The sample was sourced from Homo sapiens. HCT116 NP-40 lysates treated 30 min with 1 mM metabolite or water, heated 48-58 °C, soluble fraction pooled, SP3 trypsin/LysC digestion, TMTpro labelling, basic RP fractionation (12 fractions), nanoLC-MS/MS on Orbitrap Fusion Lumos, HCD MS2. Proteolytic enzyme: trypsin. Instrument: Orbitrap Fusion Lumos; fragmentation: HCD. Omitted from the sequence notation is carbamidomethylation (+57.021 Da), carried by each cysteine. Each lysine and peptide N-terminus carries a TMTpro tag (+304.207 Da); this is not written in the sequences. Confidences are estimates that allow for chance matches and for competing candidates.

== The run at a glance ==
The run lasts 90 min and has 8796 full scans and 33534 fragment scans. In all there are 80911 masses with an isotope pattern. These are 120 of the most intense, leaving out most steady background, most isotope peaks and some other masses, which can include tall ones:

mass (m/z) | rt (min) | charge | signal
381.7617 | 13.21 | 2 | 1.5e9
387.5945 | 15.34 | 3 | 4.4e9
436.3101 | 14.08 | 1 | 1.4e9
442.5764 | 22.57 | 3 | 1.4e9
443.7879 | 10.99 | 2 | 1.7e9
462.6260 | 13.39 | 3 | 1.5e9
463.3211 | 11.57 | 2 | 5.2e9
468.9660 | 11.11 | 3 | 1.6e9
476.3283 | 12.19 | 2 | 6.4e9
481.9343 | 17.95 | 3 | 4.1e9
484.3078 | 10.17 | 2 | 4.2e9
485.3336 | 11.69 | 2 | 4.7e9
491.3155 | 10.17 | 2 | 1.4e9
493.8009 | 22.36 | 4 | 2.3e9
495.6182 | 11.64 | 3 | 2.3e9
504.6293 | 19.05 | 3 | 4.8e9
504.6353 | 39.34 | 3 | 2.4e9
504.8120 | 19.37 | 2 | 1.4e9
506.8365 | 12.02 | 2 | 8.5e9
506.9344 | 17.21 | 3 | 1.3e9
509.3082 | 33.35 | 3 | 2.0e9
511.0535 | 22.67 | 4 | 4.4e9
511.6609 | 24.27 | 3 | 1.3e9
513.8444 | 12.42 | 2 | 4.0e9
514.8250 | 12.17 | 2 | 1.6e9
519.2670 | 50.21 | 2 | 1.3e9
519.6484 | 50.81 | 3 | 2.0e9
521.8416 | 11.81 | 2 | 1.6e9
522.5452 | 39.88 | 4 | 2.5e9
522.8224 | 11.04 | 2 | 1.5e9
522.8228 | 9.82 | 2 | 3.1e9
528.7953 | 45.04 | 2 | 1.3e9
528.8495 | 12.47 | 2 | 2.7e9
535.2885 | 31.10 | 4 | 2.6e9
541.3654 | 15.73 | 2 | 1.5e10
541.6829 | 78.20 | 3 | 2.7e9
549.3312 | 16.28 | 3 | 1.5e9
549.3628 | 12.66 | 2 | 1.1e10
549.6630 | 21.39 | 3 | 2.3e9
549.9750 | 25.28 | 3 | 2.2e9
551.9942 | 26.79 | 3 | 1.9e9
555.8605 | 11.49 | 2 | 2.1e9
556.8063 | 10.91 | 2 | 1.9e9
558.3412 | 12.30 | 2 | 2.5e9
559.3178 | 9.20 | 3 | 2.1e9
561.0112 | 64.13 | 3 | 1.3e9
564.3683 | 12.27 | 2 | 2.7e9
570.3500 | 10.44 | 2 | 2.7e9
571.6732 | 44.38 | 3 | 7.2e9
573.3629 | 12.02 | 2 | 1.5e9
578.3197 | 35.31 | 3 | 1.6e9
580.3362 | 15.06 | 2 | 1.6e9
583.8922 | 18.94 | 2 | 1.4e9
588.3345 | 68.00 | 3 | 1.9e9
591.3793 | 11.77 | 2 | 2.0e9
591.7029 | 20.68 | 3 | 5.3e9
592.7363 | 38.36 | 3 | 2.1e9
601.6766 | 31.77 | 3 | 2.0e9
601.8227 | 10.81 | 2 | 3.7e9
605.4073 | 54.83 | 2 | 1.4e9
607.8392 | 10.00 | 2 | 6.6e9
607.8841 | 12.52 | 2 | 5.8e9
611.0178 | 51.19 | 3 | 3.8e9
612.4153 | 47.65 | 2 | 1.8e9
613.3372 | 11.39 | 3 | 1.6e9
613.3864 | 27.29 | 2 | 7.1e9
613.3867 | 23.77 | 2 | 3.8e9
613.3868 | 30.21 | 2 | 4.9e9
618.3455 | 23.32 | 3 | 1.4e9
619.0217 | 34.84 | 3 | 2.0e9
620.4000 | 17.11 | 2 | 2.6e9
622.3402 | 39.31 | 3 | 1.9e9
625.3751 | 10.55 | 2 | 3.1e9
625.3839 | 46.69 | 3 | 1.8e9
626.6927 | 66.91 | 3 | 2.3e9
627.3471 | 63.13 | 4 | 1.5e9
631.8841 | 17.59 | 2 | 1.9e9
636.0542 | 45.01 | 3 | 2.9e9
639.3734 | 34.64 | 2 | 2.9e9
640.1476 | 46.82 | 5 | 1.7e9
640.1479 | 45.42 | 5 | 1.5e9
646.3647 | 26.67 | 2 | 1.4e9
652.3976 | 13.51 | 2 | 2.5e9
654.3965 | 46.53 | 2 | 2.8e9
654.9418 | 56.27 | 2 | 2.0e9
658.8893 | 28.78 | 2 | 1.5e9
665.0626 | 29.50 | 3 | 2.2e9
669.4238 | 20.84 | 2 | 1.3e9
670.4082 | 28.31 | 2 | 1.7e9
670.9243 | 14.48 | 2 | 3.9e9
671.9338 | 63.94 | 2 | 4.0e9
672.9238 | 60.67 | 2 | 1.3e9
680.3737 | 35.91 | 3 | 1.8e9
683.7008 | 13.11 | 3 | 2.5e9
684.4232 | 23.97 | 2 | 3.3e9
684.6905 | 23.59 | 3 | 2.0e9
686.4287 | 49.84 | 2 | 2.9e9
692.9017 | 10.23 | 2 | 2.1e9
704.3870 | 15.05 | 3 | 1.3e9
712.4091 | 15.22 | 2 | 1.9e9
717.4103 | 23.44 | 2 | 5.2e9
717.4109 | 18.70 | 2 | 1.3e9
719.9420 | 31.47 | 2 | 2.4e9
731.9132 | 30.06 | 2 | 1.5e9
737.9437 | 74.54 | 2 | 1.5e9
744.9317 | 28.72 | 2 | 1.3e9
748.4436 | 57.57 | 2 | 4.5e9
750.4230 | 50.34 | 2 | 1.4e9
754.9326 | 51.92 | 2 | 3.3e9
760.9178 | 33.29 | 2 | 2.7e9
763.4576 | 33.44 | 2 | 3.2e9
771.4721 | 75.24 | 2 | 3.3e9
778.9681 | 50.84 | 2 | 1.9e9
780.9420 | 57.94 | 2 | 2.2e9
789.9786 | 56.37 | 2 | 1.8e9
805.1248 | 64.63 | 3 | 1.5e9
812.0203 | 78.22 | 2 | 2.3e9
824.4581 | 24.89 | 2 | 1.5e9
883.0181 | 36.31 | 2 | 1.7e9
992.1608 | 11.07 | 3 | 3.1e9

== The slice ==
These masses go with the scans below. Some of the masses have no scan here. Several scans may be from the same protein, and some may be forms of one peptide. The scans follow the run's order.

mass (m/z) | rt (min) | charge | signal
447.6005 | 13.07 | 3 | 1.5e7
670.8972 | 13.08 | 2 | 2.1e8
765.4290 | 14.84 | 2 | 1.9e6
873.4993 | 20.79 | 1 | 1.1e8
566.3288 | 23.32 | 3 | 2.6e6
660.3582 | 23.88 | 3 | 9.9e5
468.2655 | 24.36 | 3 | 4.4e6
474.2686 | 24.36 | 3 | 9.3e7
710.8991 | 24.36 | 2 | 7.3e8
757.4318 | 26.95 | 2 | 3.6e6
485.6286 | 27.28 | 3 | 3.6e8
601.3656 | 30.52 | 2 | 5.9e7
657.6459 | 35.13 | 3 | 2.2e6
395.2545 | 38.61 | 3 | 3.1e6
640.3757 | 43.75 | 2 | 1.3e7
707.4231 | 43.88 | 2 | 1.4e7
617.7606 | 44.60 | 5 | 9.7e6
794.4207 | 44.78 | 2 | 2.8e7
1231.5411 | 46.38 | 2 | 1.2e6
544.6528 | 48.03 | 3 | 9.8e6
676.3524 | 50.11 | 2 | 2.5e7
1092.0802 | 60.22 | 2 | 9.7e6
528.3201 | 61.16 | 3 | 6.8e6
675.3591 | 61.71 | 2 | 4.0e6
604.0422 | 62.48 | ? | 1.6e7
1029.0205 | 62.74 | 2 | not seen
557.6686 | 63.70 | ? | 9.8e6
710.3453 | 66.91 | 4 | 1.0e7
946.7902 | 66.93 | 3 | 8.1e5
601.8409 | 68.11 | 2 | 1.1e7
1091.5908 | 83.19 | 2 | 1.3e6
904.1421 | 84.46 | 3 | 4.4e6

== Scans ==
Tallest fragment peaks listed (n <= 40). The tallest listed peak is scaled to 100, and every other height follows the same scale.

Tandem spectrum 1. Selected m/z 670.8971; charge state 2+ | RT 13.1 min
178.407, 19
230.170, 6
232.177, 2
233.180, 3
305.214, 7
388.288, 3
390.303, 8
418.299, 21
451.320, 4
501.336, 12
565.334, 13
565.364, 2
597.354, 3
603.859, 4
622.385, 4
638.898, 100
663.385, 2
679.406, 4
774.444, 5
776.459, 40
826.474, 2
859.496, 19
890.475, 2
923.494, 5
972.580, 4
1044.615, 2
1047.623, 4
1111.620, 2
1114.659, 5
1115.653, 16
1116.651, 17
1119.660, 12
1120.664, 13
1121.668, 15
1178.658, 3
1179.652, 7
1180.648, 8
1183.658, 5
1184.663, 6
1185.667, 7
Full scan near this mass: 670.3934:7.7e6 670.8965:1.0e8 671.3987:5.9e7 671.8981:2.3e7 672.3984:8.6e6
Best candidate: LM(ox)PGGNK, 99%
Protein: 6-phosphogluconate dehydrogenase, decarboxylating (PGD, P52209)
Ion assignments: 305.21 whole tag | 390.30 a1+ | 418.30 b1+ | 451.32 y1+ | 501.34 b2-CH4SO+ | 565.33 b2+ | 565.36 y2+ | 622.39 y3+ | 638.90 prec-CH4SO++ | 679.41 y4+ | 776.46 y5+ | 826.47 b6-CH4SO+ | 859.50 y6-CH4SO+ | 890.48 b6+ | 923.49 y6+

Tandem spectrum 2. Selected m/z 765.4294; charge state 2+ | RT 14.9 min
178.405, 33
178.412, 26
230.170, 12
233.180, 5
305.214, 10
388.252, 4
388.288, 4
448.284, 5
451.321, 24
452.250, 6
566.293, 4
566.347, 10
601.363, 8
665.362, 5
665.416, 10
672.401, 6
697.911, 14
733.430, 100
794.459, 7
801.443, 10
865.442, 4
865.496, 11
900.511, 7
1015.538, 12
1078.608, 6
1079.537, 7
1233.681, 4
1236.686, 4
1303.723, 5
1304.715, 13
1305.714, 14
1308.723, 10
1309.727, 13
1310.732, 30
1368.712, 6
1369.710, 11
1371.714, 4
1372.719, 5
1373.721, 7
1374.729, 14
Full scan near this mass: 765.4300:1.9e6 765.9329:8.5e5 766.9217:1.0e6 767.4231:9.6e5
Best candidate: M(ox)NVAEVDK, 99%
Protein: Small ribosomal subunit protein eS21 (RPS21, P63220)
Ion assignments: 305.21 whole tag | 451.32 y1+ | 452.25 b1+ | 566.29 b2+ | 566.35 y2+ | 601.36 b3-CH4SO+ | 665.36 b3+ | 665.42 y3+ | 672.40 b4-CH4SO+ | 733.43 prec-CH4SO++ | 794.46 y4+ | 801.44 b5-CH4SO+ | 865.44 b5+ | 865.50 y5+ | 900.51 b6-CH4SO+ | 1015.54 b7-CH4SO+ | 1078.61 y7+ | 1079.54 b7+

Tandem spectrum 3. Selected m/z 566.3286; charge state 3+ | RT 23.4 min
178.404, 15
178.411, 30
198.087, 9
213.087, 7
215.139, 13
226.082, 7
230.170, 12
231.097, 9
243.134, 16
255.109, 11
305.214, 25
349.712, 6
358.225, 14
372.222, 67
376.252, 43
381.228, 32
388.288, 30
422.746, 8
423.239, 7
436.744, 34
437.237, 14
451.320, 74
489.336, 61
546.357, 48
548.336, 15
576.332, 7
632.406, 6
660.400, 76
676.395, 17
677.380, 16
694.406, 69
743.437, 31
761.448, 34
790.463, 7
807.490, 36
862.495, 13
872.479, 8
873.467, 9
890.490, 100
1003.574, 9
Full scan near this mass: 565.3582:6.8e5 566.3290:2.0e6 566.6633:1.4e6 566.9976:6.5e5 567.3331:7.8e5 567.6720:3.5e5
Best candidate: AIGNTELENK, 99%
Protein: Exosome RNA helicase MTR4 (MTREX, P42285)
Ion assignments: 213.09 internal TE-H2O | 215.14 internal EL-CO | 231.10 internal TE | 243.13 internal EL | 305.21 whole tag | 376.25 b1+ | 451.32 y1+ | 489.34 b2+ | 546.36 b3+ | 548.34 y2-NH3+ | 632.41 a4+ | 660.40 b4+ | 676.40 y3-H2O+ | 677.38 y3-NH3+ | 694.41 y3+ | 743.44 b5-H2O+ | 761.45 b5+ | 790.46 y4-NH3+ | 807.49 y4+ | 862.50 a6+ | 872.48 b6-H2O+ | 873.47 b6-NH3+ | 890.49 b6+ | 1003.57 b7+

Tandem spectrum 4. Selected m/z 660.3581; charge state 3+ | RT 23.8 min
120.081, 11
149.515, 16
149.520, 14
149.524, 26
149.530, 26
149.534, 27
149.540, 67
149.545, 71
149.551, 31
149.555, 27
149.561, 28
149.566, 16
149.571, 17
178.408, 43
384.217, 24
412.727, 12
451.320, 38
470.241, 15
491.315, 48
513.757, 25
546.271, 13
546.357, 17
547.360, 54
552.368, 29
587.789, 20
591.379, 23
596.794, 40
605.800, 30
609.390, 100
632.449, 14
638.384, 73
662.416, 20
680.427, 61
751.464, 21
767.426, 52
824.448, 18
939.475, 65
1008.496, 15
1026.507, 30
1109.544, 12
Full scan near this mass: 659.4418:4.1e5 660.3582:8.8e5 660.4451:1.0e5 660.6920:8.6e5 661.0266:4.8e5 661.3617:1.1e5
Best candidate: SVFEGDSTTAAGTK, 99%
Protein: Exosome RNA helicase MTR4 (MTREX, P42285)
Ion assignments: 120.08 immonium F | 451.32 y1+ | 491.32 b2+ | 552.37 y2+ | 591.38 y3-H2O+ | 609.39 y3+ | 638.38 b3+ | 662.42 y4-H2O+ | 680.43 y4+ | 751.46 y5+ | 767.43 b4+ | 824.45 b5+ | 939.48 b6+ | 1008.50 b7-H2O+ | 1026.51 b7+ | 1109.54 b8-H2O+

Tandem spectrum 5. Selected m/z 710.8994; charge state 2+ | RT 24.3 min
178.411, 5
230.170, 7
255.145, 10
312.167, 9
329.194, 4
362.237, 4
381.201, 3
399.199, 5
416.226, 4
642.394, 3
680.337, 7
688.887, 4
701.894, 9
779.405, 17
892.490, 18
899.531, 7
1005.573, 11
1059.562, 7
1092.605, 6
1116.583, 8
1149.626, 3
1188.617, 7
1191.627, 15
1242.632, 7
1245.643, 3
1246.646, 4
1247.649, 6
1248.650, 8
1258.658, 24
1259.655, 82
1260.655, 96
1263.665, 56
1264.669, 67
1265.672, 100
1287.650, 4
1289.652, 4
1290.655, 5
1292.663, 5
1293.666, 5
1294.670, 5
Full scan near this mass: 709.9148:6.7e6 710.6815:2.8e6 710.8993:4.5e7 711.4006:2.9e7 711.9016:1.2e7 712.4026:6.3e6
Best candidate: GCGTVLLSGPR, 99%
Protein: Large ribosomal subunit protein eL18 (RPL18, Q07020)
Ion assignments: 255.15 y2-NH3+ | 312.17 y3-NH3+ | 329.19 y3+ | 362.24 b1+ | 399.20 y4-NH3+ | 416.23 y4+ | 642.39 y6+ | 680.34 b4+ | 701.89 prec-H2O++ | 779.41 b5+ | 892.49 b6+ | 899.53 y9+ | 1005.57 b7+ | 1059.56 y10+ | 1092.61 b8+ | 1149.63 b9+

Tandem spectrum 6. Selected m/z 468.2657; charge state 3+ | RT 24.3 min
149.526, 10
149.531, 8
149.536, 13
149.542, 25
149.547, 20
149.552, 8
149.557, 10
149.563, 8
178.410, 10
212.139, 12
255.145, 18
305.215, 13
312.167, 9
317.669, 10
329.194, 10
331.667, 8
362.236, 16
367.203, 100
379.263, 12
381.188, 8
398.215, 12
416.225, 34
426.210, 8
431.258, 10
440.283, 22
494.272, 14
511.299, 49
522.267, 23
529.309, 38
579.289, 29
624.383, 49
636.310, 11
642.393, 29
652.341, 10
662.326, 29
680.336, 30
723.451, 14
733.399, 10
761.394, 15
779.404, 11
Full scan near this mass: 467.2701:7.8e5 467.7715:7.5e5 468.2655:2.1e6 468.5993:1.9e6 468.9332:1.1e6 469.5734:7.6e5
Best candidate: no confident match

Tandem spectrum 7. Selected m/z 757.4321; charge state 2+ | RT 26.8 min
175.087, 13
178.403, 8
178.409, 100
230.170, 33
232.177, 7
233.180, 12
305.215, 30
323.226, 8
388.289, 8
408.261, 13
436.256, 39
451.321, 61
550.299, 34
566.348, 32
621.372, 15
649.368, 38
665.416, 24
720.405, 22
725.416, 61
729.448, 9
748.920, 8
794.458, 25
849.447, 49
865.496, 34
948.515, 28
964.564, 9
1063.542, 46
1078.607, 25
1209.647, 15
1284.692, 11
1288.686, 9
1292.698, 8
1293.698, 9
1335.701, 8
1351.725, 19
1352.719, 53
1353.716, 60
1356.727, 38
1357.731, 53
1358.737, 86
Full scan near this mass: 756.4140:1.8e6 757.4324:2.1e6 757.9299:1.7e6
Relative to scan 2, this peptide measures about 15.99 Da lighter. The peaks in common include that scan's y1+, y2+, y3+, y4+, y5+ and y7+. Moved by the same mass: that scan's b1+ to 436.26, b2+ to 550.30, b3+ to 649.37, b5+ to 849.45, b7+ to 1063.54.
Best candidate: MNVAEVDK, 99%
Protein: Small ribosomal subunit protein eS21 (RPS21, P63220)
Ion assignments: 305.22 whole tag | 408.26 a1+ | 436.26 b1+ | 451.32 y1+ | 550.30 b2+ | 566.35 y2+ | 621.37 a3+ | 649.37 b3+ | 665.42 y3+ | 720.41 b4+ | 748.92 prec-NH3++ | 794.46 y4+ | 849.45 b5+ | 865.50 y5+ | 948.52 b6+ | 964.56 y6+ | 1063.54 b7+ | 1078.61 y7+

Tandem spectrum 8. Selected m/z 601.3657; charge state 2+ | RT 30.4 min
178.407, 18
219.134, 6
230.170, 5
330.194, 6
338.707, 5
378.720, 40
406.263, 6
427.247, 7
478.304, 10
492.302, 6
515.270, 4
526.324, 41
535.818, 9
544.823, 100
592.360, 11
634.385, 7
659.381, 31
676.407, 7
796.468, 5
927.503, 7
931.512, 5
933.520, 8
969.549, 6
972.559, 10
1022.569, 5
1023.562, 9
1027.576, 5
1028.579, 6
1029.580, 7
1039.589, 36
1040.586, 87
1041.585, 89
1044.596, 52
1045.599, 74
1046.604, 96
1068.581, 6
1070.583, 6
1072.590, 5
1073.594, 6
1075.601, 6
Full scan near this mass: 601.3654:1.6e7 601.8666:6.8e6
Best candidate: TNRPPLSL, 95%
Protein: Large ribosomal subunit protein eL18 (RPL18, Q07020)
Ion assignments: 219.13 y2+ | 378.72 b4-NH3++ | 406.26 b1+ | 427.25 b5-NH3++ | 492.30 b6++ | 526.32 y5+ | 535.82 b7++ | 592.36 prec-H2O++ | 659.38 b3-NH3+ | 676.41 b3+ | 796.47 y7+

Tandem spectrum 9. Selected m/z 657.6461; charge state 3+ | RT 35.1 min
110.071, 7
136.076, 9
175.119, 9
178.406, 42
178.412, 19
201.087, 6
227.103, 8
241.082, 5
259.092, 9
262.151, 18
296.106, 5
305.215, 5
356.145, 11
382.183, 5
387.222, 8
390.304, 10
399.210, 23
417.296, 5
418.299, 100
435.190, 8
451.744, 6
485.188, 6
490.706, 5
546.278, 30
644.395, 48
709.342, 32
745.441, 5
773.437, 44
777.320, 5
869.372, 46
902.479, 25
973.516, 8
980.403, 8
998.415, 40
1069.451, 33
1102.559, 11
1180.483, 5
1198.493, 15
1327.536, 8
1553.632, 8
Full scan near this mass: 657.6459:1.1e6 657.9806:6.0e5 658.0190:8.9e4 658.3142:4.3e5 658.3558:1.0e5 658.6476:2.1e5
Best candidate: LPEEEAECYFHSR, 99%
Protein: Pyridoxine-5'-phosphate oxidase (PNPO, Q9NVS9)
Ion assignments: 110.07 immonium H | 136.08 immonium Y | 175.12 y1+ | 201.09 internal EA | 227.10 internal PE | 241.08 internal EE-H2O | 259.09 internal EE | 262.15 y2+ | 305.22 whole tag | 356.15 internal PEE | 382.18 y3-NH3+ | 390.30 a1+ | 399.21 y3+ | 418.30 b1+ | 435.19 y6++ | 485.19 internal PEEE | 490.71 y7-H2O++ | 546.28 y4+ | 644.40 b3+ | 709.34 y5+ | 745.44 a4+ | 773.44 b4+ | 777.32 y12++ | 869.37 y6+ | 902.48 b5+ | 973.52 b6+ | 980.40 y7-H2O+ | 998.42 y7+ | 1069.45 y8+ | 1102.56 b7+ | 1180.48 y9-H2O+ | 1198.49 y9+ | 1327.54 y10+ | 1553.63 y12+

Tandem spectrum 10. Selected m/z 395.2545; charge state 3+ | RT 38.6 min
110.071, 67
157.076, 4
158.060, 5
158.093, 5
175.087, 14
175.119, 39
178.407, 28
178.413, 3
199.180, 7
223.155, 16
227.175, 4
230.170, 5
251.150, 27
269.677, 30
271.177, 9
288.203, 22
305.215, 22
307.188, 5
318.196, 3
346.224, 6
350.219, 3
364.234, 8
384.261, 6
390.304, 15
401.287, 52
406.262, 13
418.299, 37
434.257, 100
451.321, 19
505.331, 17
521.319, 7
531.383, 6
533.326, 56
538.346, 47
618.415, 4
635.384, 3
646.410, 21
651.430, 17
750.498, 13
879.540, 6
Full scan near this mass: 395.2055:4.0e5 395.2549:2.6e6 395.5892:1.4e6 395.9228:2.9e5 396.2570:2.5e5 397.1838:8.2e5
Best candidate: EVLHLLR, 99%
Protein: Calsyntenin-1 (CLSTN1, O94985) (or a close relative)
Ion assignments: 110.07 immonium H | 158.09 y1-NH3+ | 175.12 y1+ | 199.18 internal LL-CO | 223.16 internal LH-CO | 227.18 internal LL | 251.15 internal LH | 269.68 y4++ | 271.18 y2-NH3+ | 288.20 y2+ | 305.22 whole tag | 350.22 internal VLH | 364.23 internal LHL | 384.26 y3-NH3+ | 401.29 y3+ | 406.26 a1+ | 434.26 b1+ | 521.32 y4-NH3+ | 533.33 b2+ | 538.35 y4+ | 618.42 a3+ | 646.41 b3+ | 651.43 y5+ | 750.50 y6+

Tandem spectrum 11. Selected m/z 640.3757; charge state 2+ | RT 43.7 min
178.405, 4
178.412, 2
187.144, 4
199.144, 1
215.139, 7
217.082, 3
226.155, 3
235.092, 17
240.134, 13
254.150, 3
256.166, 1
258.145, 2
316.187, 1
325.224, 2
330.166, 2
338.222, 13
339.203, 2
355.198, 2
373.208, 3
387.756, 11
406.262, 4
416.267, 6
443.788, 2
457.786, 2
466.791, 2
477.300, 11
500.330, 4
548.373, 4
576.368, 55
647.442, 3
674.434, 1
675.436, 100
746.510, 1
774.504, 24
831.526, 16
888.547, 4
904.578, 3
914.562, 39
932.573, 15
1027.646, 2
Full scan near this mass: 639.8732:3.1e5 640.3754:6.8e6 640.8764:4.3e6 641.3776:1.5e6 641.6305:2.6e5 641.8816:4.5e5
Best candidate: TAVVVGTITD, 99%
Protein: Large ribosomal subunit protein eL18 (RPL18, Q07020)
Ion assignments: 187.14 internal TI-CO | 199.14 internal VV | 215.14 internal TI | 217.08 y2-H2O+ | 235.09 y2+ | 240.13 internal VGT-H2O | 256.17 internal VVG | 258.15 internal VGT | 316.19 internal TIT | 330.17 y3-H2O+ | 373.21 internal GTIT | 406.26 b1+ | 477.30 b2+ | 548.37 a3+ | 576.37 b3+ | 647.44 a4+ | 675.44 b4+ | 746.51 a5+ | 774.50 b5+ | 831.53 b6+ | 904.58 a7+ | 914.56 b7-H2O+ | 932.57 b7+ | 1027.65 b8-H2O+

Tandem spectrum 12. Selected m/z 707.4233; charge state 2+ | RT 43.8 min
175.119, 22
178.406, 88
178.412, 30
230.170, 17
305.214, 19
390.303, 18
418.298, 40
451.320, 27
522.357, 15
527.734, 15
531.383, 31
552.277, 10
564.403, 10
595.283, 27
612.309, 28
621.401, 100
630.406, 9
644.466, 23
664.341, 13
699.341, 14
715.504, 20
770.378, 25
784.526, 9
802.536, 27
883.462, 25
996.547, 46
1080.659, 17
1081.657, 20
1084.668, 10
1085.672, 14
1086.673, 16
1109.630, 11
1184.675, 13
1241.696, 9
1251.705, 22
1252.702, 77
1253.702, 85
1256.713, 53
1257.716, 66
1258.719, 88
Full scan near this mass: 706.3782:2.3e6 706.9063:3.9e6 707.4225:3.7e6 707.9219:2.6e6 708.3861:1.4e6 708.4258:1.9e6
Best candidate: LLLASPPNER, 99%
Protein: Rho GTPase-activating protein 29 (ARHGAP29, Q52LW3)
Ion assignments: 175.12 y1+ | 305.21 whole tag | 390.30 a1+ | 418.30 b1+ | 531.38 b2+ | 595.28 y5-NH3+ | 612.31 y5+ | 644.47 b3+ | 699.34 y6+ | 715.50 b4+ | 770.38 y7+ | 784.53 b5-H2O+ | 802.54 b5+ | 883.46 y8+ | 996.55 y9+

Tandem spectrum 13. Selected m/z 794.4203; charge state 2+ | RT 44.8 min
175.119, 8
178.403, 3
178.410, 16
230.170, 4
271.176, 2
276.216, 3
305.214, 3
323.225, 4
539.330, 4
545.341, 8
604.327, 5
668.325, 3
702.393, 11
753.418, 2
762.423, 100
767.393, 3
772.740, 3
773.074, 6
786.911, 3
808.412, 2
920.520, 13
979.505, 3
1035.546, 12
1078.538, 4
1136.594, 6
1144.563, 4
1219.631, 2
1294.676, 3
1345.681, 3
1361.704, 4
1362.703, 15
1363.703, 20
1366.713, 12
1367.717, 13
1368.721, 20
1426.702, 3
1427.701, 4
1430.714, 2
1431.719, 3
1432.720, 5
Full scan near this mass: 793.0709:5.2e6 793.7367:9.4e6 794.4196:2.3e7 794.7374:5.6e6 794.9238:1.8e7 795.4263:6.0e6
Best candidate: M(ox)TDVFEGSIIR, 99%
Protein: Exosome RNA helicase MTR4 (MTREX, P42285)
Ion assignments: 175.12 y1+ | 271.18 y2-NH3+ | 305.21 whole tag | 545.34 y5+ | 604.33 b3-CH4SO+ | 668.33 b3+ | 762.42 prec-CH4SO++ | 767.39 b4+ | 920.52 y8+ | 979.51 b6-CH4SO+ | 1035.55 y9+ | 1136.59 y10+

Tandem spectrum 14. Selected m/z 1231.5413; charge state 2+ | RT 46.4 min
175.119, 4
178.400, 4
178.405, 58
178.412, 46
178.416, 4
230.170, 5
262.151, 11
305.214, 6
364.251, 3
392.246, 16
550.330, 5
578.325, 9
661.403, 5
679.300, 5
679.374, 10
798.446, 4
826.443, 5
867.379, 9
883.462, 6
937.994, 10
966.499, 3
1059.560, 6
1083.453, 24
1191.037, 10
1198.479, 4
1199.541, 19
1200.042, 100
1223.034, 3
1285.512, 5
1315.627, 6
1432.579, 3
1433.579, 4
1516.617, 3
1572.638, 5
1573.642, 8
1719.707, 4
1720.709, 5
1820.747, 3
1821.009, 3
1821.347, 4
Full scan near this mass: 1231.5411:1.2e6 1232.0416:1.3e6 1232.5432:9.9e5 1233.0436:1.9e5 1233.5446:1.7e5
Best candidate: SWTFGM(ox)FSDSESTGGSSESR, 99%
Protein: Rho GTPase-activating protein 29 (ARHGAP29, Q52LW3)
Ion assignments: 175.12 y1+ | 262.15 y2+ | 305.21 whole tag | 364.25 a1+ | 392.25 b1+ | 550.33 a2+ | 578.33 b2+ | 679.30 y7+ | 679.37 b3+ | 798.45 a4+ | 826.44 b4+ | 867.38 y9+ | 883.46 b5+ | 966.50 b6-CH4SO+ | 1083.45 y11+ | 1198.48 y12+ | 1199.54 prec-CH4SO++ | 1223.03 prec-NH3++ | 1285.51 y13+ | 1315.63 b9-CH4SO+ | 1432.58 y14+ | 1433.58 y14+ iso1 | 1572.64 y16-CH4SO+ | 1573.64 y16-CH4SO+ iso1 | 1719.71 y17-CH4SO+ | 1720.71 y17-CH4SO+ iso1 | 1820.75 y18-CH4SO+

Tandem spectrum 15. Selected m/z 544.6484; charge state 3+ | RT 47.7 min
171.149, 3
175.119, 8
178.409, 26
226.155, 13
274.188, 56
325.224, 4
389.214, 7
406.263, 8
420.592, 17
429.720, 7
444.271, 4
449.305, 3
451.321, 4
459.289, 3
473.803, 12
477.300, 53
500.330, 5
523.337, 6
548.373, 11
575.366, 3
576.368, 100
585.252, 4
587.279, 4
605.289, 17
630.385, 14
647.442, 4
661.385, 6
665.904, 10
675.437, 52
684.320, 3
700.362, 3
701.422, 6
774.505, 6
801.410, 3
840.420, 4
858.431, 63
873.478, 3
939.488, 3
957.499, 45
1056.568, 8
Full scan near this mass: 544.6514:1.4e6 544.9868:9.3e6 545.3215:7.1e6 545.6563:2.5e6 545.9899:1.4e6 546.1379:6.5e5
Relative to scan 11, this peptide measures about 352.19 Da heavier. Shared peaks include that scan's b1+, b2+, b3+, b4+ and b5+.
Best candidate: TAVVVGT(-h2o)ITDDVR, 70%; or TAVVVGTITD(-h2o)DVR, 5%; or TAVVVGTIT(-h2o)DDVR, 5%; or another sequence or form, 20%
Protein: Large ribosomal subunit protein eL18 (RPL18, Q07020)
Ion assignments for the leading candidate: 175.12 y1+ | 274.19 y2+ | 389.21 y3+ | 406.26 b1+ | 429.72 y8++ | 449.31 a2+ | 459.29 b2-H2O+ | 477.30 b2+ | 548.37 a3+ | 576.37 b3+ | 587.28 y5-H2O+ | 605.29 y5+ | 647.44 a4+ | 675.44 b4+ | 700.36 y6-H2O+ | 774.51 b5+ | 801.41 y7+ | 840.42 y8-H2O+ | 858.43 y8+ | 939.49 y9-H2O+ | 957.50 y9+ | 1056.57 y10+

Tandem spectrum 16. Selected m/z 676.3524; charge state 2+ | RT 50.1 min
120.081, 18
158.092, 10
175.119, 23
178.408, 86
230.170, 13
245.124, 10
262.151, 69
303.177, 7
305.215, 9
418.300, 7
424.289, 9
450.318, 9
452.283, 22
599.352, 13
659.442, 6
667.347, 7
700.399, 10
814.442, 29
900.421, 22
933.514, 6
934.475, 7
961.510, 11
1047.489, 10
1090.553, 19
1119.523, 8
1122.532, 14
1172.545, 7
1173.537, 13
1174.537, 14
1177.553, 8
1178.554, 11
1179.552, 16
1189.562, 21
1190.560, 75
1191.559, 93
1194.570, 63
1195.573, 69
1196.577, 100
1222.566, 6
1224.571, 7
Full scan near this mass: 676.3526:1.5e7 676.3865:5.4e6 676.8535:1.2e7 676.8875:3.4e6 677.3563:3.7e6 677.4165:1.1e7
Best candidate: FFTNFESR, 99%
Protein: Pyridoxine-5'-phosphate oxidase (PNPO, Q9NVS9)
Ion assignments: 120.08 immonium F | 158.09 y1-NH3+ | 175.12 y1+ | 245.12 y2-NH3+ | 262.15 y2+ | 305.22 whole tag | 424.29 a1+ | 452.28 b1+ | 599.35 b2+ | 667.35 prec-H2O++ | 700.40 b3+ | 814.44 b4+ | 900.42 y7+ | 933.51 a5+ | 961.51 b5+ | 1090.55 b6+

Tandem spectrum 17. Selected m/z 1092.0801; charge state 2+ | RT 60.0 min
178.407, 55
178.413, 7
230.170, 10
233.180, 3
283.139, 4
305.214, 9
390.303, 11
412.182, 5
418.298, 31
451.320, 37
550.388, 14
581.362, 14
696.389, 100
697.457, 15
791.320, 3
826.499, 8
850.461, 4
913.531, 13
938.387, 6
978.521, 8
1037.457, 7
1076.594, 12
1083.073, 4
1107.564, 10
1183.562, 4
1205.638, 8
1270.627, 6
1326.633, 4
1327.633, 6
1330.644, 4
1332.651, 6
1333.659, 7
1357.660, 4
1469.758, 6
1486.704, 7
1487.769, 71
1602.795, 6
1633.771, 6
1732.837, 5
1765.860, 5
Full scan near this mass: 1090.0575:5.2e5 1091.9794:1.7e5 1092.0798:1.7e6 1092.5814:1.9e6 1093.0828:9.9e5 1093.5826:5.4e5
Best candidate: LYDPGQEYSEFVK, 99%
Protein: Rho GTPase-activating protein 29 (ARHGAP29, Q52LW3)
Ion assignments: 283.14 internal PGQ | 305.21 whole tag | 390.30 a1+ | 412.18 internal PGQE | 418.30 b1+ | 451.32 y1+ | 550.39 y2+ | 581.36 b2+ | 696.39 b3+ | 697.46 y3+ | 826.50 y4+ | 850.46 b5+ | 913.53 y5+ | 978.52 b6+ | 1076.59 y6+ | 1083.07 prec-H2O++ | 1107.56 b7+ | 1205.64 y7+ | 1270.63 b8+ | 1357.66 b9+ | 1469.76 y10-H2O+ | 1486.70 b10+ | 1487.77 y10+ | 1602.80 y11+ | 1633.77 b11+ | 1732.84 b12+ | 1765.86 y12+

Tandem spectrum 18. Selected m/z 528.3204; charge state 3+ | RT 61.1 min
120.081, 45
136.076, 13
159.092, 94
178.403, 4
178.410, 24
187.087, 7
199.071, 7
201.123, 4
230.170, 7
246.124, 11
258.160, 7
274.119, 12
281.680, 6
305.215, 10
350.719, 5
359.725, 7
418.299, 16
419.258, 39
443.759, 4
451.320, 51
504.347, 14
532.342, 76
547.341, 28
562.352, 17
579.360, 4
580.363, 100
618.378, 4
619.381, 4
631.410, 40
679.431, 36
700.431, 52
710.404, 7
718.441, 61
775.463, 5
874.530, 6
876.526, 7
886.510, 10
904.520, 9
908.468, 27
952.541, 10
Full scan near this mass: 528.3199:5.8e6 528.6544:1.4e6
Best candidate: NIVSWVEK, 99%
Protein: Rho GTPase-activating protein 29 (ARHGAP29, Q52LW3)
Ion assignments: 159.09 immonium W | 246.12 internal SW-CO | 274.12 internal SW | 281.68 y2-H2O++ | 305.22 whole tag | 419.26 b1+ | 451.32 y1+ | 504.35 a2+ | 532.34 b2+ | 562.35 y2-H2O+ | 580.36 y2+ | 631.41 b3+ | 679.43 y3+ | 700.43 b4-H2O+ | 718.44 b4+ | 876.53 a5+ | 886.51 b5-H2O+ | 904.52 b5+ | 952.54 y5+

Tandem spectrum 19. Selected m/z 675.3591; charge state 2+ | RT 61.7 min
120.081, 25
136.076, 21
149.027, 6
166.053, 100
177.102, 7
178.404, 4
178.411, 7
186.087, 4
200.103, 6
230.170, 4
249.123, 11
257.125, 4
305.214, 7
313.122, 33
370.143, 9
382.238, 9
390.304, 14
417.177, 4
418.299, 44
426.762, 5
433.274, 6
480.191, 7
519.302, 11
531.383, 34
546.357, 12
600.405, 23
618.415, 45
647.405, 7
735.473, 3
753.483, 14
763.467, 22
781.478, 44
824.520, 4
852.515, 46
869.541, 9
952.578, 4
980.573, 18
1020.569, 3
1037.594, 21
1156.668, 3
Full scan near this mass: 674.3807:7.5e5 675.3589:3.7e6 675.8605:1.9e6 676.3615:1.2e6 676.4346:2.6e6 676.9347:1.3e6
Best candidate: IISYAQGFM(ox), 99%
Protein: 6-phosphogluconate dehydrogenase, decarboxylating (PGD, P52209)
Ion assignments: 120.08 immonium F | 136.08 immonium Y | 166.05 y1+ | 186.09 internal QG | 200.10 internal AQ | 249.12 y2-CH4SO+ | 257.13 internal AQG | 305.21 whole tag | 313.12 y2+ | 370.14 y3+ | 390.30 a1+ | 418.30 b1+ | 480.19 y4-H2O+ | 531.38 b2+ | 600.41 b3-H2O+ | 618.42 b3+ | 753.48 a4+ | 763.47 b4-H2O+ | 781.48 b4+ | 824.52 a5+ | 852.52 b5+ | 952.58 a6+ | 980.57 b6+ | 1020.57 b7-NH3+ | 1037.59 b7+

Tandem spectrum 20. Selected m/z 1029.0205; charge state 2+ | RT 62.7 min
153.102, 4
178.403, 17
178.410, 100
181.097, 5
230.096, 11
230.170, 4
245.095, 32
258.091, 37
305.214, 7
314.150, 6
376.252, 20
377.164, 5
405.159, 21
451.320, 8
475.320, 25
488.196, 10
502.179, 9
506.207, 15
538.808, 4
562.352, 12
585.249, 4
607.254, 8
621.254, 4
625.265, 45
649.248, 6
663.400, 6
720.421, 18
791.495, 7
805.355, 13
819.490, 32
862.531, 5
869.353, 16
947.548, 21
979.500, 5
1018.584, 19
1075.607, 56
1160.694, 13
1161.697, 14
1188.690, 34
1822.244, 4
Best candidate: AVSTGVQAGIPM(ox)PCFTT, 95%
Protein: 6-phosphogluconate dehydrogenase, decarboxylating (PGD, P52209)
Ion assignments: 230.10 internal PC-CO | 245.10 internal PM(ox) | 258.09 internal PC | 305.21 whole tag | 376.25 b1+ | 405.16 internal PCF | 475.32 b2+ | 502.18 internal PM(ox)PC | 506.21 internal PCFT | 562.35 b3+ | 607.25 y5-H2O+ | 625.27 y5+ | 649.25 internal PM(ox)PCF | 663.40 b4+ | 720.42 b5+ | 791.50 a6+ | 805.36 y7-CH4SO+ | 819.49 b6+ | 869.35 y7+ | 947.55 b7+ | 1018.58 b8+ | 1075.61 b9+ | 1160.69 a10+ | 1161.70 a10+ iso1 | 1188.69 b10+

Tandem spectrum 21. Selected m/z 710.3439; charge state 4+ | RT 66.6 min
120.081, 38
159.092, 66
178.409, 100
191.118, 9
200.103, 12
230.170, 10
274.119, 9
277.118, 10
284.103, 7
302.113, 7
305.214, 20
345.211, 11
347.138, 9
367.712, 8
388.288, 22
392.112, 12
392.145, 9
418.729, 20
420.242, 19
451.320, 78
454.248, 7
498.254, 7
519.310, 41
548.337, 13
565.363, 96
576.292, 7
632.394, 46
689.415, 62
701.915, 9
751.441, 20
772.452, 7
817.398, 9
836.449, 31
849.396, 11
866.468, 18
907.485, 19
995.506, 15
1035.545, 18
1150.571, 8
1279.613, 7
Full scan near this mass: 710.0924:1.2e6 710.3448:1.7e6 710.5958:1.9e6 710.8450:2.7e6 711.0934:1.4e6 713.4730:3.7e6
Best candidate: DVLGM(ox)AQDEM(ox)AQAFEDWNK, 99%
Protein: 6-phosphogluconate dehydrogenase, decarboxylating (PGD, P52209)
Ion assignments: 120.08 immonium F | 159.09 immonium W | 200.10 internal AQ | 274.12 internal DW-CO | 277.12 internal FE | 302.11 internal DW | 305.21 whole tag | 347.14 internal M(ox)AQ | 367.71 y3-NH3++ | 392.11 internal DEM(ox) | 392.15 internal FED | 420.24 b1+ | 451.32 y1+ | 498.25 y5++ | 519.31 b2+ | 548.34 y2-NH3+ | 565.36 y2+ | 632.39 b3+ | 689.42 b4+ | 751.44 y3+ | 772.45 b5-CH4SO+ | 836.45 b5+ | 866.47 y4+ | 907.49 b6+ | 995.51 y5+ | 1035.55 b7+ | 1150.57 b8+ | 1279.61 b9+

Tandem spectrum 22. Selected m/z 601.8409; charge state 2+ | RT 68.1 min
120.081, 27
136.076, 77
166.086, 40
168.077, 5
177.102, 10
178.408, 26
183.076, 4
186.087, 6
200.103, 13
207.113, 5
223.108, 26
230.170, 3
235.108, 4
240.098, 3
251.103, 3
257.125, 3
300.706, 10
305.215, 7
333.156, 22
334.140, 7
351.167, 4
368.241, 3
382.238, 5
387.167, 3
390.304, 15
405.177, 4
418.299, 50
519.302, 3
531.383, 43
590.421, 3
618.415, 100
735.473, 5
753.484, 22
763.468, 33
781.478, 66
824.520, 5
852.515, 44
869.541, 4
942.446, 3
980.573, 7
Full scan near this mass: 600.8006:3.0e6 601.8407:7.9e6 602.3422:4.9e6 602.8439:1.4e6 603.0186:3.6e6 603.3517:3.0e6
Relative to scan 19, the neutral mass is about 147.04 Da lighter. The peaks in common include that scan's b1+, b2+, b3+, b4+, b5+ and b6+. Moved by the same mass: that scan's y2+ to 166.09 (y1+ here), y3+ to 223.11 (y2+ here).
Best candidate: IISYAQGF, 99%
Protein: 6-phosphogluconate dehydrogenase, decarboxylating (PGD, P52209)
Ion assignments: 120.08 immonium F | 136.08 immonium Y | 166.09 y1+ | 186.09 internal QG | 200.10 internal AQ | 207.11 internal YA-CO | 223.11 y2+ | 235.11 internal YA | 251.10 internal SY | 257.13 internal AQG | 305.22 whole tag | 333.16 y3-H2O+ | 334.14 y3-NH3+ | 351.17 y3+ | 390.30 a1+ | 405.18 y4-NH3+ | 418.30 b1+ | 531.38 b2+ | 590.42 a3+ | 618.42 b3+ | 753.48 a4+ | 763.47 b4-H2O+ | 781.48 b4+ | 824.52 a5+ | 852.52 b5+ | 980.57 b6+

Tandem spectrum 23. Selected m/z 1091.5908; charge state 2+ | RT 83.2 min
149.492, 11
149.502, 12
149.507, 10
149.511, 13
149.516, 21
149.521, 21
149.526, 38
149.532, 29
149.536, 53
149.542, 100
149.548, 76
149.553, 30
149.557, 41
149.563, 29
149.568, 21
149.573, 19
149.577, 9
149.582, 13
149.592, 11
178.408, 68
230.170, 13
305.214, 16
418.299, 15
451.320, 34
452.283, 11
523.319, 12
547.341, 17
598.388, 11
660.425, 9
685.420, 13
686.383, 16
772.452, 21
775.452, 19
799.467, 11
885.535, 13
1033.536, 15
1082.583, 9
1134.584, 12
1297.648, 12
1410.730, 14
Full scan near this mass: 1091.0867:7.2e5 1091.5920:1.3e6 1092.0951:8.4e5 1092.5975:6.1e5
Best candidate: LEIDEETYLSSFK, 99%
Protein: Exosome RNA helicase MTR4 (MTREX, P42285)
Ion assignments: 305.21 whole tag | 418.30 b1+ | 451.32 y1+ | 547.34 b2+ | 598.39 y2+ | 660.43 b3+ | 685.42 y3+ | 772.45 y4+ | 775.45 b4+ | 885.54 y5+ | 1033.54 b6+ | 1082.58 prec-H2O++ | 1134.58 b7+ | 1297.65 b8+ | 1410.73 b9+

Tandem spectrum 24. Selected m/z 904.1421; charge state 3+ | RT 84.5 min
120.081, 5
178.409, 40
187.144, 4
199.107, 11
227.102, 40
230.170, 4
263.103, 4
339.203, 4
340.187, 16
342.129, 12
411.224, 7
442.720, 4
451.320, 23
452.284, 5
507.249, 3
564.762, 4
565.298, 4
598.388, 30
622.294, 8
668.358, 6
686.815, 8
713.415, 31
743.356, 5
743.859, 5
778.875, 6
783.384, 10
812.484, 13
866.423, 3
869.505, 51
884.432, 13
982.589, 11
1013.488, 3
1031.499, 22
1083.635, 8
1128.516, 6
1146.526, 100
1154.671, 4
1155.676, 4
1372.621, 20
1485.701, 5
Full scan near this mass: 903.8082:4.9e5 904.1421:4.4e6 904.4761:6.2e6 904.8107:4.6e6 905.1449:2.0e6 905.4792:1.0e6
Best candidate: FTDDTFDPELAATIGVDFK, 99%
Protein: Ras-related protein Rab-18 (RAB18, Q9NP72)
Ion assignments: 120.08 immonium F | 199.11 internal PE-CO | 227.10 internal PE | 263.10 internal FD | 340.19 internal PEL | 342.13 internal DPE | 411.22 internal PELA | 451.32 y1+ | 452.28 b1+ | 598.39 y2+ | 668.36 b3+ | 713.42 y3+ | 783.38 b4+ | 812.48 y4+ | 866.42 b5-H2O+ | 869.51 y5+ | 884.43 b5+ | 982.59 y6+ | 1013.49 b6-H2O+ | 1031.50 b6+ | 1083.64 y7+ | 1128.52 b7-H2O+ | 1146.53 b7+ | 1154.67 y8+ | 1155.68 y8+ iso1 | 1372.62 b9+ | 1485.70 b10+

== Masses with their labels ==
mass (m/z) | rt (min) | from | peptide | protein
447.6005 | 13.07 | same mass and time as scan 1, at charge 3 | LM(ox)PGGNK | PGD
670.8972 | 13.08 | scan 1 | LM(ox)PGGNK | PGD
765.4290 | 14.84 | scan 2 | M(ox)NVAEVDK | RPS21
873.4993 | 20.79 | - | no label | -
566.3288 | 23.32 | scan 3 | AIGNTELENK | MTREX
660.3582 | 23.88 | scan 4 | SVFEGDSTTAAGTK | MTREX
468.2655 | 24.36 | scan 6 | no label | -
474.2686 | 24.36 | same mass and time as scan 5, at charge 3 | GCGTVLLSGPR | RPL18
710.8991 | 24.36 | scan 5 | GCGTVLLSGPR | RPL18
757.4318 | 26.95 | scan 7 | MNVAEVDK | RPS21
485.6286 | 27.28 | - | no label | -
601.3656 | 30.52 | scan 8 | TNRPPLSL | RPL18
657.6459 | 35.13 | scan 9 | LPEEEAECYFHSR | PNPO
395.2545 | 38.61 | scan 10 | EVLHLLR | CLSTN1 (or a close relative)
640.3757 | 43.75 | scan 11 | TAVVVGTITD | RPL18
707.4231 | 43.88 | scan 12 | LLLASPPNER | ARHGAP29
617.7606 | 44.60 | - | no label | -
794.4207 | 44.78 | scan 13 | M(ox)TDVFEGSIIR | MTREX
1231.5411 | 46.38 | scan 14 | SWTFGM(ox)FSDSESTGGSSESR | ARHGAP29
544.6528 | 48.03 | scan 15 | TAVVVGT(-h2o)ITDDVR (site uncertain) | RPL18
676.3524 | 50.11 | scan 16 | FFTNFESR | PNPO
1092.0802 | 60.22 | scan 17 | LYDPGQEYSEFVK | ARHGAP29
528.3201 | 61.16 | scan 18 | NIVSWVEK | ARHGAP29
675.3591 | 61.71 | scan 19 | IISYAQGFM(ox) | PGD
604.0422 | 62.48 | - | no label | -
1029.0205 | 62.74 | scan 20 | AVSTGVQAGIPM(ox)PCFTT | PGD
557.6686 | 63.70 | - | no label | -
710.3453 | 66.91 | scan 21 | DVLGM(ox)AQDEM(ox)AQAFEDWNK | PGD
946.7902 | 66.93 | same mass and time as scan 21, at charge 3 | DVLGM(ox)AQDEM(ox)AQAFEDWNK | PGD
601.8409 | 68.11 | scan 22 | IISYAQGF | PGD
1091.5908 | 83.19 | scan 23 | LEIDEETYLSSFK | MTREX
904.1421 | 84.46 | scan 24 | FTDDTFDPELAATIGVDFK | RAB18

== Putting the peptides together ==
- Scans 1, 19, 20, 21 and 22: 5 peptides of 6-phosphogluconate dehydrogenase, decarboxylating (PGD, P52209). These scans cover residues 141-147, 207-225, 332-340 and 409-425 of its 483 residues.
- Scans 3, 4, 13 and 23: 4 peptides of Exosome RNA helicase MTR4 (MTREX, P42285). These scans cover residues 11-24, 951-963, 985-995 and 1013-1022 of its 1042 residues.
- Scans 5, 8, 11 and 15: 4 peptides of Large ribosomal subunit protein eL18 (RPL18, Q07020). These scans cover residues 56-63, 79-91 and 133-143 of its 188 residues.
- Scans 9 and 16: 2 peptides of Pyridoxine-5'-phosphate oxidase (PNPO, Q9NVS9). These scans cover residues 109-116 and 149-161 of its 261 residues.
- Scans 12, 14, 17 and 18: 4 peptides of Rho GTPase-activating protein 29 (ARHGAP29, Q52LW3). These scans cover residues 221-228, 456-468, 532-551 and 1025-1034 of its 1261 residues.